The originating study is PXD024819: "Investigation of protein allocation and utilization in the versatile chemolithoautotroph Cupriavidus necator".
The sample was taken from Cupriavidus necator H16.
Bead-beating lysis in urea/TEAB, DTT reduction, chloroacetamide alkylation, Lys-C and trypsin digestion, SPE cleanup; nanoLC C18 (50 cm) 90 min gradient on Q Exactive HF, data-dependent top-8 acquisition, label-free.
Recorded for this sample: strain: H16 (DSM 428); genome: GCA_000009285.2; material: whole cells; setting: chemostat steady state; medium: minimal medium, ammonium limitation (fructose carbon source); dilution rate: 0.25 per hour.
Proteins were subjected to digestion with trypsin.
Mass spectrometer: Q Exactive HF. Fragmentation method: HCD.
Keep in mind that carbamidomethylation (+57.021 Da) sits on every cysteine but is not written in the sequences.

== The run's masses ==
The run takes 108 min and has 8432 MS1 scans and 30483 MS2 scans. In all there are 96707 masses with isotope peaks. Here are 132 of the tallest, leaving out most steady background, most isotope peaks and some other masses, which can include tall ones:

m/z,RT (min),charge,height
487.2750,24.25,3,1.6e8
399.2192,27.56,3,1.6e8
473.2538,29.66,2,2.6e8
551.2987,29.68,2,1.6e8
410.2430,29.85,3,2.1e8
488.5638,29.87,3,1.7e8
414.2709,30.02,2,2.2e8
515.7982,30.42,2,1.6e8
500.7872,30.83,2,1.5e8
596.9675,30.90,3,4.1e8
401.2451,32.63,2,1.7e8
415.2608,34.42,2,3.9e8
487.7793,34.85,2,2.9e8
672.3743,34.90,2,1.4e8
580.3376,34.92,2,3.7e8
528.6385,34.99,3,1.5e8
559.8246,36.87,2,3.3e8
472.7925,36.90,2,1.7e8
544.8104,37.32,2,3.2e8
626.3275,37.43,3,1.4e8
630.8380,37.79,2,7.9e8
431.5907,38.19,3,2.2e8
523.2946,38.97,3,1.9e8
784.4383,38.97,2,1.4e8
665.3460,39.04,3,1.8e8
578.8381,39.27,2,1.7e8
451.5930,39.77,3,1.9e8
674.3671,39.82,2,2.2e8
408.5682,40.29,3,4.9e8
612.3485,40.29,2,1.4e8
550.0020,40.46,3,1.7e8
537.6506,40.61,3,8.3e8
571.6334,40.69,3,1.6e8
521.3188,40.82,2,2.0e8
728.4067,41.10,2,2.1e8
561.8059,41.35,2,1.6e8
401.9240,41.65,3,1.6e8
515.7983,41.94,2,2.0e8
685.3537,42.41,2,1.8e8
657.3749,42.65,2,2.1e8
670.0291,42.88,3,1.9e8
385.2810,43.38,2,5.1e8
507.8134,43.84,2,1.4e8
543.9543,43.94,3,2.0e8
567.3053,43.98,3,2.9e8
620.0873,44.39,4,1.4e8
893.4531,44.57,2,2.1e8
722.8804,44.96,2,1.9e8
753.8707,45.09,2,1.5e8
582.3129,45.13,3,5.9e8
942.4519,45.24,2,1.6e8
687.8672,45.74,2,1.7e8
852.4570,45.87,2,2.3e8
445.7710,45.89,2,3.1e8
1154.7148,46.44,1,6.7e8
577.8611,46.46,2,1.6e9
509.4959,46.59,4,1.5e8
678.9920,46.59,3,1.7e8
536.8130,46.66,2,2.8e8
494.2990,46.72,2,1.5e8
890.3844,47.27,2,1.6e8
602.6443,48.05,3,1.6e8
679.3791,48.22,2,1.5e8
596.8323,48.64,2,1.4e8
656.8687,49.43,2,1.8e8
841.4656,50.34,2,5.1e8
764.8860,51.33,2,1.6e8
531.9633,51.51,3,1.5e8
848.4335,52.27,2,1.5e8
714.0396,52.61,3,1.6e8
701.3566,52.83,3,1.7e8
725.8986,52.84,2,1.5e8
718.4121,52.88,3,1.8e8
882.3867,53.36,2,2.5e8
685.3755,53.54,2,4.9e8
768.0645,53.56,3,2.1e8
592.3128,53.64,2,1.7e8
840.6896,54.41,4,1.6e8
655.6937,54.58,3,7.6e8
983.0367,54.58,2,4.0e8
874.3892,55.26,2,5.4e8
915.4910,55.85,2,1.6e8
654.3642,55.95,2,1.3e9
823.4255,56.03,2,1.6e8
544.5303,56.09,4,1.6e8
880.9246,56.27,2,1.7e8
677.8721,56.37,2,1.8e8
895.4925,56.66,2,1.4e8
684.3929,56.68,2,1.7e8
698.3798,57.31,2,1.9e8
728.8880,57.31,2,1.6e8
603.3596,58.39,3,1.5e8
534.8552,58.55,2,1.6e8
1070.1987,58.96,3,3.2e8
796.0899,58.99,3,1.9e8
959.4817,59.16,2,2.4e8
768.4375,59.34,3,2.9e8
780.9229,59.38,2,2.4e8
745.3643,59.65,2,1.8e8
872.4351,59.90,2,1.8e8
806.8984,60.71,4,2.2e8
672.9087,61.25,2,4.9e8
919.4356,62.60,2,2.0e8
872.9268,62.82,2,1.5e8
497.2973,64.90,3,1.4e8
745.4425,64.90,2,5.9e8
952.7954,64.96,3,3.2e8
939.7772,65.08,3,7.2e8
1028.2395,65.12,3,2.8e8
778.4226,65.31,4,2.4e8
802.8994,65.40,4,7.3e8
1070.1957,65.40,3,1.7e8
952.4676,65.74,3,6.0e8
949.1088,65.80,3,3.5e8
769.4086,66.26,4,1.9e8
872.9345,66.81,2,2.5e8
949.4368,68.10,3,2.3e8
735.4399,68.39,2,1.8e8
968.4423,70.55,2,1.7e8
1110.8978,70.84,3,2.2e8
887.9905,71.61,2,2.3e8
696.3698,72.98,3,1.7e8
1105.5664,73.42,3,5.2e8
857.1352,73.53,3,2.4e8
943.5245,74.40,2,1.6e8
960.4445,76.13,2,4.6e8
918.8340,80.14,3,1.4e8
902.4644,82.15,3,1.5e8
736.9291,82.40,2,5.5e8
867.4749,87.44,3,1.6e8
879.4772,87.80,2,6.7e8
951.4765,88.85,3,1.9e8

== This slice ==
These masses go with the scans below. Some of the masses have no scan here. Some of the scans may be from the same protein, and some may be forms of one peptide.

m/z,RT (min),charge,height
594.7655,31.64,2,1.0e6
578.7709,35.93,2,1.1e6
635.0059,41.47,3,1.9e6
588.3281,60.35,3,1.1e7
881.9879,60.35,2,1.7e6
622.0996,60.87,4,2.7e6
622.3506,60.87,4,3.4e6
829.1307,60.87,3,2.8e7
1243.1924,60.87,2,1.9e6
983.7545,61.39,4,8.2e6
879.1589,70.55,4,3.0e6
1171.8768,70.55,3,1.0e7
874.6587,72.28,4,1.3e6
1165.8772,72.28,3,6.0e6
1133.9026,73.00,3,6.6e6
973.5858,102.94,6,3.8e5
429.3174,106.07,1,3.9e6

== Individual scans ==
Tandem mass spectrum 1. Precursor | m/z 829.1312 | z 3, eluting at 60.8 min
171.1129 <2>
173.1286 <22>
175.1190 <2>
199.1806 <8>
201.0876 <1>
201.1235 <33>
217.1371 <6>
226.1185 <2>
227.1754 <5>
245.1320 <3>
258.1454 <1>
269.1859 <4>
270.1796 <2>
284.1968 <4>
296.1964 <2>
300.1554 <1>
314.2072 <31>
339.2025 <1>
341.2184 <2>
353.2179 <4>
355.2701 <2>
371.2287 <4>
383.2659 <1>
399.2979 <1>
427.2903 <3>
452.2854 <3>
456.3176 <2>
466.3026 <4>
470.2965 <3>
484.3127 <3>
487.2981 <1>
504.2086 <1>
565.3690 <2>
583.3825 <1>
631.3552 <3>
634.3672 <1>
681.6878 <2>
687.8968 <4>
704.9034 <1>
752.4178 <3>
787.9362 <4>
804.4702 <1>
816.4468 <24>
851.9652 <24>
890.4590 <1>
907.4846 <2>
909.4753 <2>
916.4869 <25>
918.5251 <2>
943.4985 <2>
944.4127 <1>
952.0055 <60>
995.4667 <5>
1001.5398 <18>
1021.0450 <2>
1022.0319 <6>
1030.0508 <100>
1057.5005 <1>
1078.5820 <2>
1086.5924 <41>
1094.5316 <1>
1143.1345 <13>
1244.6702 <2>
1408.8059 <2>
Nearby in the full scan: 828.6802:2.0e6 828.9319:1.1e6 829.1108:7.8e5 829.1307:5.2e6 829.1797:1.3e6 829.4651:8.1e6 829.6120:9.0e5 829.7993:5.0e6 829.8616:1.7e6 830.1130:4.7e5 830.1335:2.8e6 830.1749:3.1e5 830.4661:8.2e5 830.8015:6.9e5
Ion assignments: {"175.1190": "y1 +R", "631.3552": "y11++", "687.8968": "y12++ +I", "752.4178": "y13++ +E", "787.9362": "y14++ +A", "816.4468": "y15++ +G", "851.9652": "y16++ +A", "916.4869": "y17++ +E", "952.0055": "y18++ +A", "1001.5398": "y19++ +V", "1030.0508": "y20++ +G", "1086.5924": "y21++ +I", "1143.1345": "y22++ +I", "201.1235": "b2 +SI", "314.2072": "b3 +I", "427.2903": "b4 +I", "484.3127": "b5 +G", "583.3825": "b6 +V", "1244.6702": "y11-NH3", "907.4846": "y17-H2O++", "943.4985": "y18-NH3++", "1021.0450": "y20-H2O++", "296.1964": "b3-H2O", "466.3026": "b5-H2O", "565.3690": "b6-H2O", "173.1286": "a2", "399.2979": "a4", "456.3176": "a5", "171.1129": "int(IG)", "199.1806": "int(II-CO)", "201.0876": "int(AE)", "227.1754": "int(II)", "258.1454": "int(VTG)", "270.1796": "int(IGV)", "284.1968": "int(IIG)", "300.1554": "int(VAE)", "341.2184": "int(QLV)", "371.2287": "int(LVTG)", "383.2659": "int(IIGV)"}
Leading candidate: SIIIGVAEAGAEISTRPFQLVTGR 99%
Protein: S-(hydroxymethyl)glutathione dehydrogenase (adhC, Q0K1Y8)

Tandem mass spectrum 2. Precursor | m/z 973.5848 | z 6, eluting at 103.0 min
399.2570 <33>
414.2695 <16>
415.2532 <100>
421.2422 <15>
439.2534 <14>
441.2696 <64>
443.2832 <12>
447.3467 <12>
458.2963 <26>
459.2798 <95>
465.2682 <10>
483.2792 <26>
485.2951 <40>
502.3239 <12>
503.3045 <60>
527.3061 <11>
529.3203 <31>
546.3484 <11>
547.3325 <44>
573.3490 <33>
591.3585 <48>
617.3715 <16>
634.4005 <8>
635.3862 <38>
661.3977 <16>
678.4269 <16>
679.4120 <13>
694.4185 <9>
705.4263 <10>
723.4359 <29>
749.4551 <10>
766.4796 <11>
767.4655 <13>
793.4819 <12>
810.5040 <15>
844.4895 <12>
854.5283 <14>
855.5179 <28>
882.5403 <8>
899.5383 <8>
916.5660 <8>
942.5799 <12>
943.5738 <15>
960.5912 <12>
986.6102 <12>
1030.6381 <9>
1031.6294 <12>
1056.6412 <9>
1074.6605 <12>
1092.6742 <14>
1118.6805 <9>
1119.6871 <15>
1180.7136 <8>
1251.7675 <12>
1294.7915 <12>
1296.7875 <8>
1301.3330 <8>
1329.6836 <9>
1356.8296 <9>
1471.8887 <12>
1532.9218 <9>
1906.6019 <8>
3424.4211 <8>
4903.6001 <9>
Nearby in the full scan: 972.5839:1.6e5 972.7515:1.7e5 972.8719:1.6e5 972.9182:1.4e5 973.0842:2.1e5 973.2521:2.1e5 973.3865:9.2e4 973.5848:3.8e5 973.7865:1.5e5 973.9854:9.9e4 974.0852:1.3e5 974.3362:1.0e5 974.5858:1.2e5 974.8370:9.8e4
Ion assignments: no ion series assigned
Leading candidate: unassigned

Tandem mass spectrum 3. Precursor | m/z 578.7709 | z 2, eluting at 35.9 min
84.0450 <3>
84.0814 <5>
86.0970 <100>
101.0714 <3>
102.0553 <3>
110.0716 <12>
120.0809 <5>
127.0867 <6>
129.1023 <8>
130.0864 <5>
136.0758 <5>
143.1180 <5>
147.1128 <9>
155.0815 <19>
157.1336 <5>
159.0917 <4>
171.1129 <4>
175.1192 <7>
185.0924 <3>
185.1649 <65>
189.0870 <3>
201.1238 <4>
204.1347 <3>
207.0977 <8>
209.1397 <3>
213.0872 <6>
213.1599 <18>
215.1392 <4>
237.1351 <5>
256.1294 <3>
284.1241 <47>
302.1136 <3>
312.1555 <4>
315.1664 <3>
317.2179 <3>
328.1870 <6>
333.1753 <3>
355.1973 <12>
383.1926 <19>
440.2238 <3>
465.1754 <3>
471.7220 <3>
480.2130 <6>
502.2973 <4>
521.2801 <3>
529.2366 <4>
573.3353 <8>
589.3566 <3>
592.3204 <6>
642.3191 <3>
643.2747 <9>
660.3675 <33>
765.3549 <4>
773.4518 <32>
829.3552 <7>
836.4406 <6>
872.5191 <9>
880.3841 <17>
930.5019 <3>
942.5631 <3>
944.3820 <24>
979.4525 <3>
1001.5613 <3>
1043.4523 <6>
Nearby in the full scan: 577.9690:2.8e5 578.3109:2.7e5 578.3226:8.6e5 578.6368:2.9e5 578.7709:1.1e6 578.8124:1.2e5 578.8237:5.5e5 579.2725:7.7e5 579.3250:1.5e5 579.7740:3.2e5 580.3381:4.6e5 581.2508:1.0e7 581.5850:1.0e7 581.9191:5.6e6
Ion assignments: {"147.1128": "y1 +K", "204.1347": "y2 +G", "333.1753": "y3 +E", "480.2130": "y4 +M[Oxidation]", "643.2747": "y5 +Y", "829.3552": "y6 +W", "944.3820": "y7 +D", "1043.4523": "y8 +V", "213.1599": "b2 +IV", "328.1870": "b3 +D", "129.1023": "y1-H2O", "130.0864": "y1-NH3", "315.1664": "y3-H2O", "765.3549": "y6-CH4SO", "880.3841": "y7-CH4SO", "979.4525": "y8-CH4SO", "185.1649": "a2", "302.1136": "int(DW)", "465.1754": "int(DWY)", "84.0450": "imm. E-H2O", "84.0814": "imm. K-NH3", "86.0970": "imm. L/I", "102.0553": "imm. E", "136.0758": "imm. Y", "159.0917": "imm. W"}
Leading candidate: IVDWYM[Oxidation]EGK 99%
Protein: S-(hydroxymethyl)glutathione dehydrogenase (adhC, Q0K1Y8)

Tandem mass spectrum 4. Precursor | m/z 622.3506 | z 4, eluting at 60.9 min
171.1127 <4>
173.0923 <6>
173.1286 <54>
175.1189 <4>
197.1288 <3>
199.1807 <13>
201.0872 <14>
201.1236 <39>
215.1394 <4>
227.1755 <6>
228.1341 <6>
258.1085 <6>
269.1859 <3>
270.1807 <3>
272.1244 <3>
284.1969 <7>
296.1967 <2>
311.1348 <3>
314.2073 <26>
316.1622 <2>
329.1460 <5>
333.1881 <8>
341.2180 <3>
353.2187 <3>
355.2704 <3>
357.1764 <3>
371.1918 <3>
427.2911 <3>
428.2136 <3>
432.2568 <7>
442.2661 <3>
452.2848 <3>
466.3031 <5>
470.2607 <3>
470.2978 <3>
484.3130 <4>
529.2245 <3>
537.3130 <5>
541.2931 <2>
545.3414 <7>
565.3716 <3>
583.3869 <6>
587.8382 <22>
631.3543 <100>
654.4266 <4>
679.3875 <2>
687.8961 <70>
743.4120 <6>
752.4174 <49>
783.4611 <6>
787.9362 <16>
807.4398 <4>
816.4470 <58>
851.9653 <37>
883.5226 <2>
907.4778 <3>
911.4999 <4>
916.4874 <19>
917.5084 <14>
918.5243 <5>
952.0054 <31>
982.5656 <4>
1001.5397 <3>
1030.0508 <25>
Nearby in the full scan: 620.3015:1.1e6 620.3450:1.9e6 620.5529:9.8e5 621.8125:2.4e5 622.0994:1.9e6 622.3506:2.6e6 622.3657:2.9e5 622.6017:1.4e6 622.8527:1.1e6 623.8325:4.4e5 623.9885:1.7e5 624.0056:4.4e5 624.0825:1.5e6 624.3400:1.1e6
Ion assignments: {"175.1189": "y1 +R", "333.1881": "y3 +TG", "432.2568": "y4 +V", "545.3414": "y5 +L", "537.3130": "y9++", "587.8382": "y10++ +T", "631.3543": "y11++ +S", "687.8961": "y12++ +I", "752.4174": "y13++ +E", "787.9362": "y14++ +A", "816.4470": "y15++ +G", "851.9653": "y16++ +A", "916.4874": "y17++ +E", "952.0054": "y18++ +A", "1001.5397": "y19++ +V", "1030.0508": "y20++ +G", "201.1236": "b2 +SI", "314.2073": "b3 +I", "427.2911": "b4 +I", "484.3130": "b5 +G", "583.3869": "b6 +V", "783.4611": "b8 +AE", "982.5656": "b11 +AGA", "316.1622": "y3-NH3", "679.3875": "y12-NH3++", "743.4120": "y13-H2O++", "807.4398": "y15-H2O++", "907.4778": "y17-H2O++", "296.1967": "b3-H2O", "466.3031": "b5-H2O", "565.3716": "b6-H2O", "173.1286": "a2", "171.1127": "int(IG)", "173.0923": "int(AE-CO)", "199.1807": "int(II-CO)", "201.0872": "int(AE)", "227.1755": "int(II)", "228.1341": "int(GVA)", "258.1085": "int(EAG)", "270.1807": "int(IGV)", "272.1244": "int(AEA)", "284.1969": "int(IIG)", "329.1460": "int(AEAG)", "341.2180": "int(QLV)", "357.1764": "int(GVAE)", "371.1918": "int(VAEA)", "442.2661": "int(QLVT)"}
Leading candidate: SIIIGVAEAGAEISTRPFQLVTGR with an M+1 precursor 99%
Protein: S-(hydroxymethyl)glutathione dehydrogenase (adhC, Q0K1Y8)

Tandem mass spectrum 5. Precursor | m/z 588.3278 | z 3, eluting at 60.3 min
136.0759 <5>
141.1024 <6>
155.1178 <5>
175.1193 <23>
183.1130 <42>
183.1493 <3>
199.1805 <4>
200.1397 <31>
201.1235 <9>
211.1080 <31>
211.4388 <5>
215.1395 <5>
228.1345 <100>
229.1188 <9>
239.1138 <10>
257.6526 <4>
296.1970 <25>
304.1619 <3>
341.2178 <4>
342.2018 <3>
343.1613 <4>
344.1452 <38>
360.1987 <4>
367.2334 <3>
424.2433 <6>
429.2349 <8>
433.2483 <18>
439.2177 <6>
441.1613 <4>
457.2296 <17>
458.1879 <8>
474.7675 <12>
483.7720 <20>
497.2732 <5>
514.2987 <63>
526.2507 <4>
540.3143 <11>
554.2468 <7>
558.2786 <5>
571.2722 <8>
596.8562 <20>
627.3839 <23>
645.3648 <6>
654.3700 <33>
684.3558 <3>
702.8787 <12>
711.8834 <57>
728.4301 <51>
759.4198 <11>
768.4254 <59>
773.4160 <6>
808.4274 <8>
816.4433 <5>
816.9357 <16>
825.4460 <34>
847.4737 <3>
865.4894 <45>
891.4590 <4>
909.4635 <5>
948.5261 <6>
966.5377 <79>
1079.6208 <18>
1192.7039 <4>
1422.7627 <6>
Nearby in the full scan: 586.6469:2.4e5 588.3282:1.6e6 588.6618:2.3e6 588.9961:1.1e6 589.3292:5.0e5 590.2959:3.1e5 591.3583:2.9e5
Ion assignments: {"175.1193": "y1 +R", "304.1619": "y2 +E", "514.2987": "y4 +PL", "257.6526": "y4++", "627.3839": "y5 +L", "728.4301": "y6 +T", "865.4894": "y7 +H", "433.2483": "y7++", "966.5377": "y8 +T", "483.7720": "y8++", "1079.6208": "y9 +I", "540.3143": "y9++", "1192.7039": "y10 +L", "596.8562": "y10++", "654.3700": "y11++ +D", "1422.7627": "y12 +D", "711.8834": "y12++", "768.4254": "y13++ +I", "825.4460": "y14++ +N", "228.1345": "b2 +LN", "341.2178": "b3 +I", "571.2722": "b5 +DD", "684.3558": "b6 +L", "497.2732": "y4-NH3", "847.4737": "y7-H2O", "424.2433": "y7-H2O++", "948.5261": "y8-H2O", "474.7675": "y8-H2O++", "645.3648": "y11-H2O++", "702.8787": "y12-H2O++", "759.4198": "y13-H2O++", "816.4433": "y14-H2O++", "816.9357": "y14-NH3++", "211.1080": "b2-NH3", "439.2177": "b4-NH3", "554.2468": "b5-NH3", "200.1397": "a2", "201.1235": "int(ID-CO)", "215.1395": "int(IT)", "229.1188": "int(ID)", "239.1138": "int(TH)", "342.2018": "int(DLI)", "343.1613": "int(NID)", "344.1452": "int(IDD)", "457.2296": "int(IDDL)", "458.1879": "int(NIDD)"}
Leading candidate: LNIDDLITHTLPLER 99%
Protein: S-(hydroxymethyl)glutathione dehydrogenase (adhC, Q0K1Y8)

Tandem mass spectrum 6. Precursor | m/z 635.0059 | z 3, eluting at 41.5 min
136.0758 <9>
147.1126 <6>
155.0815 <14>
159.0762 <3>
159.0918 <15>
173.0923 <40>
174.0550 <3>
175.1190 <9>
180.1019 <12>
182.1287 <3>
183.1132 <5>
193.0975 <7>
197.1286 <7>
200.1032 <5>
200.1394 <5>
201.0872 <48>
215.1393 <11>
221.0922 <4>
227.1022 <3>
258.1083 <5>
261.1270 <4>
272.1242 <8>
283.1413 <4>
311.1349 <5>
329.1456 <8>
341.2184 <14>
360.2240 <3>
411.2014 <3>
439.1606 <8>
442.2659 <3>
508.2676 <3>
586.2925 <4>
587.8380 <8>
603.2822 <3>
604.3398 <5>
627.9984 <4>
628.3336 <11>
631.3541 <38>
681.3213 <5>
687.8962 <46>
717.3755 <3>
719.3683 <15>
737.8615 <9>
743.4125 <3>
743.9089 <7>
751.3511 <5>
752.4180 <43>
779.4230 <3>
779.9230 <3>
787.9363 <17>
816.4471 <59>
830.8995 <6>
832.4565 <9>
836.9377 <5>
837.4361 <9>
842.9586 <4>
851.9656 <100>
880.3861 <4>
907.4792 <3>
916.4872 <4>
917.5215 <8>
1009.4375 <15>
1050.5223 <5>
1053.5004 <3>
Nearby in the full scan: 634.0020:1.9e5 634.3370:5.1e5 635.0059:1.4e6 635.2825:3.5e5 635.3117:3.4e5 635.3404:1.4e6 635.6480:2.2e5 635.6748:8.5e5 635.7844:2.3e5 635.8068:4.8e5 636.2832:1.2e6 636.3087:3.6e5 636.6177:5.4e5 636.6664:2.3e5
Relative to scan 1, this peptide measures about 582.38 Da lighter. Recurring here: scan 1's y1, y11++, y12++, y13++, y14++, y15++, y16++ and y17++.
Ion assignments: {"175.1190": "y1 +R", "917.5215": "y8", "587.8380": "y10++ +TR", "631.3541": "y11++ +S", "687.8962": "y12++ +I", "752.4180": "y13++ +E", "787.9363": "y14++ +A", "816.4471": "y15++ +G", "851.9656": "y16++ +A", "916.4872": "y17++ +E", "201.0872": "b2 +AE", "272.1242": "b3 +A", "329.1456": "b4 +G", "743.4125": "y13-H2O++", "743.9089": "y13-NH3++", "779.4230": "y14-NH3++", "842.9586": "y16-H2O++", "907.4792": "y17-H2O++", "311.1349": "b4-H2O", "173.0923": "a2", "159.0762": "int(TG)", "200.1032": "int(AGA)", "258.1083": "int(EAG)", "341.2184": "int(QLV)", "442.2659": "int(QLVT)", "779.9230": "y14-NH3++ iso1"}
Leading candidate: AEAGAEISTRPFQLVTGR 99%
Protein: S-(hydroxymethyl)glutathione dehydrogenase (adhC, Q0K1Y8)

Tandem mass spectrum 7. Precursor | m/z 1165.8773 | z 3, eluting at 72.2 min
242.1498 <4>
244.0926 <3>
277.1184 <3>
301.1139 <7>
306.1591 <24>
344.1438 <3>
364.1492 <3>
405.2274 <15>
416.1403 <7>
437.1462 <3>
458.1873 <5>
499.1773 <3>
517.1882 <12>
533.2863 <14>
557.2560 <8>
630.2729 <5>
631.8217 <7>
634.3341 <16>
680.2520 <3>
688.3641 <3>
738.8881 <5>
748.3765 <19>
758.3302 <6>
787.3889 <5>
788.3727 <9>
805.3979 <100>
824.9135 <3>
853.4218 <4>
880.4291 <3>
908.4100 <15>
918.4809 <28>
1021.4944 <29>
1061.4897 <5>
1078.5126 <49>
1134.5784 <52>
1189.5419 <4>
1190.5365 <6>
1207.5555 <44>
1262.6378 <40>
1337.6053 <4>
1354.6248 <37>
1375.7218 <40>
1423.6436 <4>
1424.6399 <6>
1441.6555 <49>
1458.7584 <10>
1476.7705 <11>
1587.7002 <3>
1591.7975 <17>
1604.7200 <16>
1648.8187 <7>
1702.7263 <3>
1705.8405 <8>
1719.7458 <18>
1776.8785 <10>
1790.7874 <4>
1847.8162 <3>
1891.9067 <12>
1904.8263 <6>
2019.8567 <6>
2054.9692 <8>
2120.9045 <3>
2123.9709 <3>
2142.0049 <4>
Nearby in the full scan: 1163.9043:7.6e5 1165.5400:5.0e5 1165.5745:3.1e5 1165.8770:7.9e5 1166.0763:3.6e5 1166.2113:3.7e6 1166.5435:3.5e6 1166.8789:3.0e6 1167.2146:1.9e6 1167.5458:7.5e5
Ion assignments: {"306.1591": "y2 +MR", "405.2274": "y3 +V", "533.2863": "y4 +Q", "634.3341": "y5 +T", "748.3765": "y6 +N", "805.3979": "y7 +G", "918.4809": "y8 +I", "1078.5126": "y9 +C", "1207.5555": "y10 +E", "1354.6248": "y11 +F", "1441.6555": "y12 +S", "1604.7200": "y13 +Y", "1719.7458": "y14 +D", "1790.7874": "y15 +A", "1847.8162": "y16 +G", "1904.8263": "y17 +G", "2019.8567": "y18 +D", "2120.9045": "y19 +T", "344.1438": "b3 +DVE", "458.1873": "b4 +N", "557.2560": "b5 +V", "908.4100": "b8 +VDH", "1021.4944": "b9 +I", "1134.5784": "b10 +I", "1262.6378": "b11 +Q", "631.8217": "b11++", "1375.7218": "b12 +L", "688.3641": "b12++", "1476.7705": "b13 +T", "738.8881": "b13++", "1591.7975": "b14 +D", "1648.8187": "b15 +G", "824.9135": "b15++", "1705.8405": "b16 +G", "853.4218": "b16++", "1776.8785": "b17 +A", "1891.9067": "b18 +D", "2054.9692": "b19 +Y", "2142.0049": "b20 +S", "787.3889": "y7-H2O", "788.3727": "y7-NH3", "1061.4897": "y9-NH3", "1189.5419": "y10-H2O", "1190.5365": "y10-NH3", "1337.6053": "y11-NH3", "1423.6436": "y12-H2O", "1424.6399": "y12-NH3", "1587.7002": "y13-NH3", "1702.7263": "y14-NH3", "1458.7584": "b13-H2O", "880.4291": "b17-NH3++", "2123.9709": "b20-H2O", "242.1498": "int(IQ)", "244.0926": "int(EN)", "277.1184": "int(FE)", "301.1139": "int(DGGA)", "364.1492": "int(SFE)", "437.1462": "int(FEC)"}
Leading candidate: DVENVVDHIIQLTDGGADYSFECIGNTQVMR 99%
Protein: S-(hydroxymethyl)glutathione dehydrogenase (adhC, Q0K1Y8)

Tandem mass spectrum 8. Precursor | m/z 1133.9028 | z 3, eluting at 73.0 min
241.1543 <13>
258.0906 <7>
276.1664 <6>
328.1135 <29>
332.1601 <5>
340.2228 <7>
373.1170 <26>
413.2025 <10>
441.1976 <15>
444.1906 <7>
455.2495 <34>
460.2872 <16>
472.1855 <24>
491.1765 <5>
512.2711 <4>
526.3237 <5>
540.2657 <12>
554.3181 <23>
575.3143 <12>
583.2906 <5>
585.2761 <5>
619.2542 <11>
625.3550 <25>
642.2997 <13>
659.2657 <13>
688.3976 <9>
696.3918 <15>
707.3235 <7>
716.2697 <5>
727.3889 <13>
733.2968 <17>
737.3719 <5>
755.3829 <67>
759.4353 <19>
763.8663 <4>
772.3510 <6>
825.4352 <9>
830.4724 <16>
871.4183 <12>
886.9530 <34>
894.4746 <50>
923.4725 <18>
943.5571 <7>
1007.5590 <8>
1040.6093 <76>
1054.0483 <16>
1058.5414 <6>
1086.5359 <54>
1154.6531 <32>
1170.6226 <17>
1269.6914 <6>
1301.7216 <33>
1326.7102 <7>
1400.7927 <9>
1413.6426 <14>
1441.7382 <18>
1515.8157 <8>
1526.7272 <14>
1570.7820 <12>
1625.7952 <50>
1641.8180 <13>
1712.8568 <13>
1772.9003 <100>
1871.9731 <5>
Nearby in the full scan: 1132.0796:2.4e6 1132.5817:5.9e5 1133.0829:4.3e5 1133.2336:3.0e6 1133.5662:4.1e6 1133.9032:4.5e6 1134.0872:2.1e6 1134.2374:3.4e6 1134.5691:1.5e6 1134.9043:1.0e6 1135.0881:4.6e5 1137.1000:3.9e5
Ion assignments: no ion series assigned
Leading candidate: no reliable match

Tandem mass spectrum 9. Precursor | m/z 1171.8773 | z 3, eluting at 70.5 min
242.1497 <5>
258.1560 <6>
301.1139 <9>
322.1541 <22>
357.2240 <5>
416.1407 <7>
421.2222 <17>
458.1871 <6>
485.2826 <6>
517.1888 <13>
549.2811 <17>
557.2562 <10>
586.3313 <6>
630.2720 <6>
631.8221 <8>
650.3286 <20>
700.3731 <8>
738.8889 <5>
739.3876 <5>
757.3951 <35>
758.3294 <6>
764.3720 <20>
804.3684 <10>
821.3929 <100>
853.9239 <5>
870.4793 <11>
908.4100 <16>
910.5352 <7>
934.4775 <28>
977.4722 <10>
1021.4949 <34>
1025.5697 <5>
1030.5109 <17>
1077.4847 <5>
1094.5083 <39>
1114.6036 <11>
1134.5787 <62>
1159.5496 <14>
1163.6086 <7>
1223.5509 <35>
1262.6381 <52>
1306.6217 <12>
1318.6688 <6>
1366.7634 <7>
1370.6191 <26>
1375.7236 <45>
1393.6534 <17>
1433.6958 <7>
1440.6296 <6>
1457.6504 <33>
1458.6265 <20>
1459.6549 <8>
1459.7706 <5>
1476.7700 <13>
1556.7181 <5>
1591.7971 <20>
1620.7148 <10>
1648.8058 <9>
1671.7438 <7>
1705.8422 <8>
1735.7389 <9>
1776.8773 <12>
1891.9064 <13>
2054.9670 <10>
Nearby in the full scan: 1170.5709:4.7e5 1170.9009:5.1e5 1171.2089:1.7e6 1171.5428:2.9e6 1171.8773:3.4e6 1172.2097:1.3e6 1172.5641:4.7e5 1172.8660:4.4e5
Ion assignments: {"322.1541": "y2 +M[Oxidation]R", "421.2222": "y3 +V", "549.2811": "y4 +Q", "650.3286": "y5 +T", "764.3720": "y6 +N", "821.3929": "y7 +G", "934.4775": "y8 +I", "1094.5083": "y9 +C", "1223.5509": "y10 +E", "1370.6191": "y11 +F", "1457.6504": "y12 +S", "1620.7148": "y13 +Y", "1735.7389": "y14 +D", "458.1871": "b4", "557.2562": "b5 +V", "908.4100": "b8 +VDH", "1021.4949": "b9 +I", "1134.5787": "b10 +I", "1262.6381": "b11 +Q", "631.8221": "b11++", "1375.7236": "b12 +L", "1476.7700": "b13 +T", "738.8889": "b13++", "1591.7971": "b14 +D", "1648.8058": "b15 +G", "1705.8422": "b16 +G", "1776.8773": "b17 +A", "1891.9064": "b18 +D", "2054.9670": "b19 +Y", "258.1560": "y2-CH4SO", "357.2240": "y3-CH4SO", "485.2826": "y4-CH4SO", "586.3313": "y5-CH4SO", "700.3731": "y6-CH4SO", "757.3951": "y7-CH4SO", "804.3684": "y7-NH3", "870.4793": "y8-CH4SO", "1030.5109": "y9-CH4SO", "1077.4847": "y9-NH3", "1159.5496": "y10-CH4SO", "1306.6217": "y11-CH4SO", "1393.6534": "y12-CH4SO", "1440.6296": "y12-NH3", "1556.7181": "y13-CH4SO", "1671.7438": "y14-CH4SO", "242.1497": "int(IQ)", "301.1139": "int(DGGA)", "739.3876": "b13++ iso1"}
Leading candidate: DVENVVDHIIQLTDGGADYSFECIGNTQVM[Oxidation]R with an M+2 precursor 99%
Protein: S-(hydroxymethyl)glutathione dehydrogenase (adhC, Q0K1Y8)

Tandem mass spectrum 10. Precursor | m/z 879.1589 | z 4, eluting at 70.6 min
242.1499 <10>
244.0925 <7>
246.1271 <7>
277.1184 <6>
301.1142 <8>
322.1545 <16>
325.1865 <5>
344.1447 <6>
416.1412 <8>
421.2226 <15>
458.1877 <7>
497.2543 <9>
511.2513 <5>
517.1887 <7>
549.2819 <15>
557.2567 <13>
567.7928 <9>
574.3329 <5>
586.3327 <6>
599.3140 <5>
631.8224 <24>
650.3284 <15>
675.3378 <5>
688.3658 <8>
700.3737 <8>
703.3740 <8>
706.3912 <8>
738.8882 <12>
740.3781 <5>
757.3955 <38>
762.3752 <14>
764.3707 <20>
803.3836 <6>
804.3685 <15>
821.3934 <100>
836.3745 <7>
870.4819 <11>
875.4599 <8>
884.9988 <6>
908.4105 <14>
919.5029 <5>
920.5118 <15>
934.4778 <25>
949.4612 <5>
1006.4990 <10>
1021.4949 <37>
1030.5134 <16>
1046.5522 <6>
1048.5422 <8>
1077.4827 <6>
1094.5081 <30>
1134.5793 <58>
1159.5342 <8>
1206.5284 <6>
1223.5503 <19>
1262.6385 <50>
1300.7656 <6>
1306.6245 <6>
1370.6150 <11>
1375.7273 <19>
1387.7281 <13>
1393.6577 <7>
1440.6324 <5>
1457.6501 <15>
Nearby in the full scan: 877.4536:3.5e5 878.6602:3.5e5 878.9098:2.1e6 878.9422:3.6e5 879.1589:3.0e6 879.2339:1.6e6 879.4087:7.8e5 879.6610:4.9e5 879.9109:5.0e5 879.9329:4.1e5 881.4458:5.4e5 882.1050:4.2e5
Ion assignments: {"322.1545": "y2 +M[Oxidation]R", "421.2226": "y3 +V", "549.2819": "y4 +Q", "650.3284": "y5 +T", "764.3707": "y6 +N", "821.3934": "y7 +G", "934.4778": "y8 +I", "1094.5081": "y9 +C", "1223.5503": "y10 +E", "1370.6150": "y11 +F", "1457.6501": "y12 +S", "344.1447": "b3 +DVE", "458.1877": "b4 +N", "557.2567": "b5 +V", "908.4105": "b8 +VDH", "1021.4949": "b9 +I", "511.2513": "b9++", "1134.5793": "b10 +I", "567.7928": "b10++", "1262.6385": "b11 +Q", "631.8224": "b11++", "1375.7273": "b12 +L", "688.3658": "b12++", "738.8882": "b13++ +T", "586.3327": "y5-CH4SO", "700.3737": "y6-CH4SO", "757.3955": "y7-CH4SO", "803.3836": "y7-H2O", "804.3685": "y7-NH3", "870.4819": "y8-CH4SO", "1030.5134": "y9-CH4SO", "1077.4827": "y9-NH3", "1206.5284": "y10-NH3", "1306.6245": "y11-CH4SO", "1393.6577": "y12-CH4SO", "1440.6324": "y12-NH3", "242.1499": "int(IQ)", "244.0925": "int(EN)", "277.1184": "int(FE)", "301.1142": "int(DGGA)"}
Leading candidate: DVENVVDHIIQLTDGGADYSFECIGNTQVM[Oxidation]R with an M+2 precursor 99%
Protein: S-(hydroxymethyl)glutathione dehydrogenase (adhC, Q0K1Y8)

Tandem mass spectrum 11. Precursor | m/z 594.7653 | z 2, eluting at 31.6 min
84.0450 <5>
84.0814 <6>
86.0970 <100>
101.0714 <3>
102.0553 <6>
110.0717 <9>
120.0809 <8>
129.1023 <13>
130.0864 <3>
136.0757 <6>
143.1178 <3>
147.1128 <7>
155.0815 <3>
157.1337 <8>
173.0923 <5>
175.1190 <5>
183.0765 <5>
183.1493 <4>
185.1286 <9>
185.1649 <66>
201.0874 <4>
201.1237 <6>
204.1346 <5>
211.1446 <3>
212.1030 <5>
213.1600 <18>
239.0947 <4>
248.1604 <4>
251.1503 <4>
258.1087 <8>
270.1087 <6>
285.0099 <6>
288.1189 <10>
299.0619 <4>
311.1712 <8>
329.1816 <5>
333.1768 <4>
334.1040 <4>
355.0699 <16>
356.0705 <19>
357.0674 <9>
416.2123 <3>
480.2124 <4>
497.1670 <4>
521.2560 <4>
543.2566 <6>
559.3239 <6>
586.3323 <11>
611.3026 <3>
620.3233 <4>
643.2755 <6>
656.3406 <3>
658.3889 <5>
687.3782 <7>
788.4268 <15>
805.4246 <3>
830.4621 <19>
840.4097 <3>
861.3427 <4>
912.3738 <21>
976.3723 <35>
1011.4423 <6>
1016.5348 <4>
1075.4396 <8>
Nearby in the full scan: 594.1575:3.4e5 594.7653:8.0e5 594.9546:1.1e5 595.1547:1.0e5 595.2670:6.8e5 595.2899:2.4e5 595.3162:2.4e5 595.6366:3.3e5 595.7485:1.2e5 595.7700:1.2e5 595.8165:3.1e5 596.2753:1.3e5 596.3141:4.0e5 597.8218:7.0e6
Relative to scan 3, the neutral mass is about 31.99 Da heavier. Recurring here: that scan's b2, y1, y2, y3, y4 and y5. Moved by the same mass: that scan's y6 to 861.3427, y7 to 976.3723, y8 to 1075.4396.
Ion assignments: {"147.1128": "y1 +K", "204.1346": "y2 +G", "333.1768": "y3 +E", "480.2124": "y4 +M[Oxidation]", "643.2755": "y5 +Y", "861.3427": "y6 +W[Dioxidation]", "976.3723": "y7 +D", "1075.4396": "y8 +V", "213.1600": "b2 +IV", "129.1023": "y1-H2O", "130.0864": "y1-NH3", "416.2123": "y4-CH4SO", "912.3738": "y7-CH4SO", "1011.4423": "y8-CH4SO", "185.1649": "a2", "334.1040": "int(DW[Dioxidation])", "497.1670": "int(DW[Dioxidation]Y)", "84.0450": "imm. E-H2O", "84.0814": "imm. K-NH3", "86.0970": "imm. L/I", "102.0553": "imm. E", "136.0757": "imm. Y"}
Leading candidate: IVDW[Dioxidation]YM[Oxidation]EGK 90%
Protein: S-(hydroxymethyl)glutathione dehydrogenase (adhC, Q0K1Y8)

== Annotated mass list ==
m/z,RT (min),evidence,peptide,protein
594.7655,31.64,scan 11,IVDW[Dioxidation]YM[Oxidation]EGK,adhC
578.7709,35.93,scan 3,IVDWYM[Oxidation]EGK,adhC
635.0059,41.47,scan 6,AEAGAEISTRPFQLVTGR,adhC
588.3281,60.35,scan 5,LNIDDLITHTLPLER,adhC
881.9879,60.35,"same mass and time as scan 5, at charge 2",LNIDDLITHTLPLER,adhC
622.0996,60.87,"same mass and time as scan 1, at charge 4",SIIIGVAEAGAEISTRPFQLVTGR,adhC
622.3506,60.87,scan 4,SIIIGVAEAGAEISTRPFQLVTGR with an M+1 precursor,adhC
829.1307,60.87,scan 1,SIIIGVAEAGAEISTRPFQLVTGR,adhC
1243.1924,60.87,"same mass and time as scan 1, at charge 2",SIIIGVAEAGAEISTRPFQLVTGR,adhC
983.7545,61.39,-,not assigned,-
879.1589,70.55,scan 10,DVENVVDHIIQLTDGGADYSFECIGNTQVM[Oxidation]R with an M+2 precursor,adhC
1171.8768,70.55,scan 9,DVENVVDHIIQLTDGGADYSFECIGNTQVM[Oxidation]R with an M+2 precursor,adhC
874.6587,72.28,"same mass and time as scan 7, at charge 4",DVENVVDHIIQLTDGGADYSFECIGNTQVMR,adhC
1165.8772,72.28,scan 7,DVENVVDHIIQLTDGGADYSFECIGNTQVMR,adhC
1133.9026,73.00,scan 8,not assigned,-
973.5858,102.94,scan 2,not assigned,-
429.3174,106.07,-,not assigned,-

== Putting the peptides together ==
- Scans 1, 3, 4, 5, 6, 7, 9, 10 and 11: 5 peptides of S-(hydroxymethyl)glutathione dehydrogenase (adhC, Q0K1Y8). These scans cover residues 240-270, 283-306 and 325-348 of its 368 residues.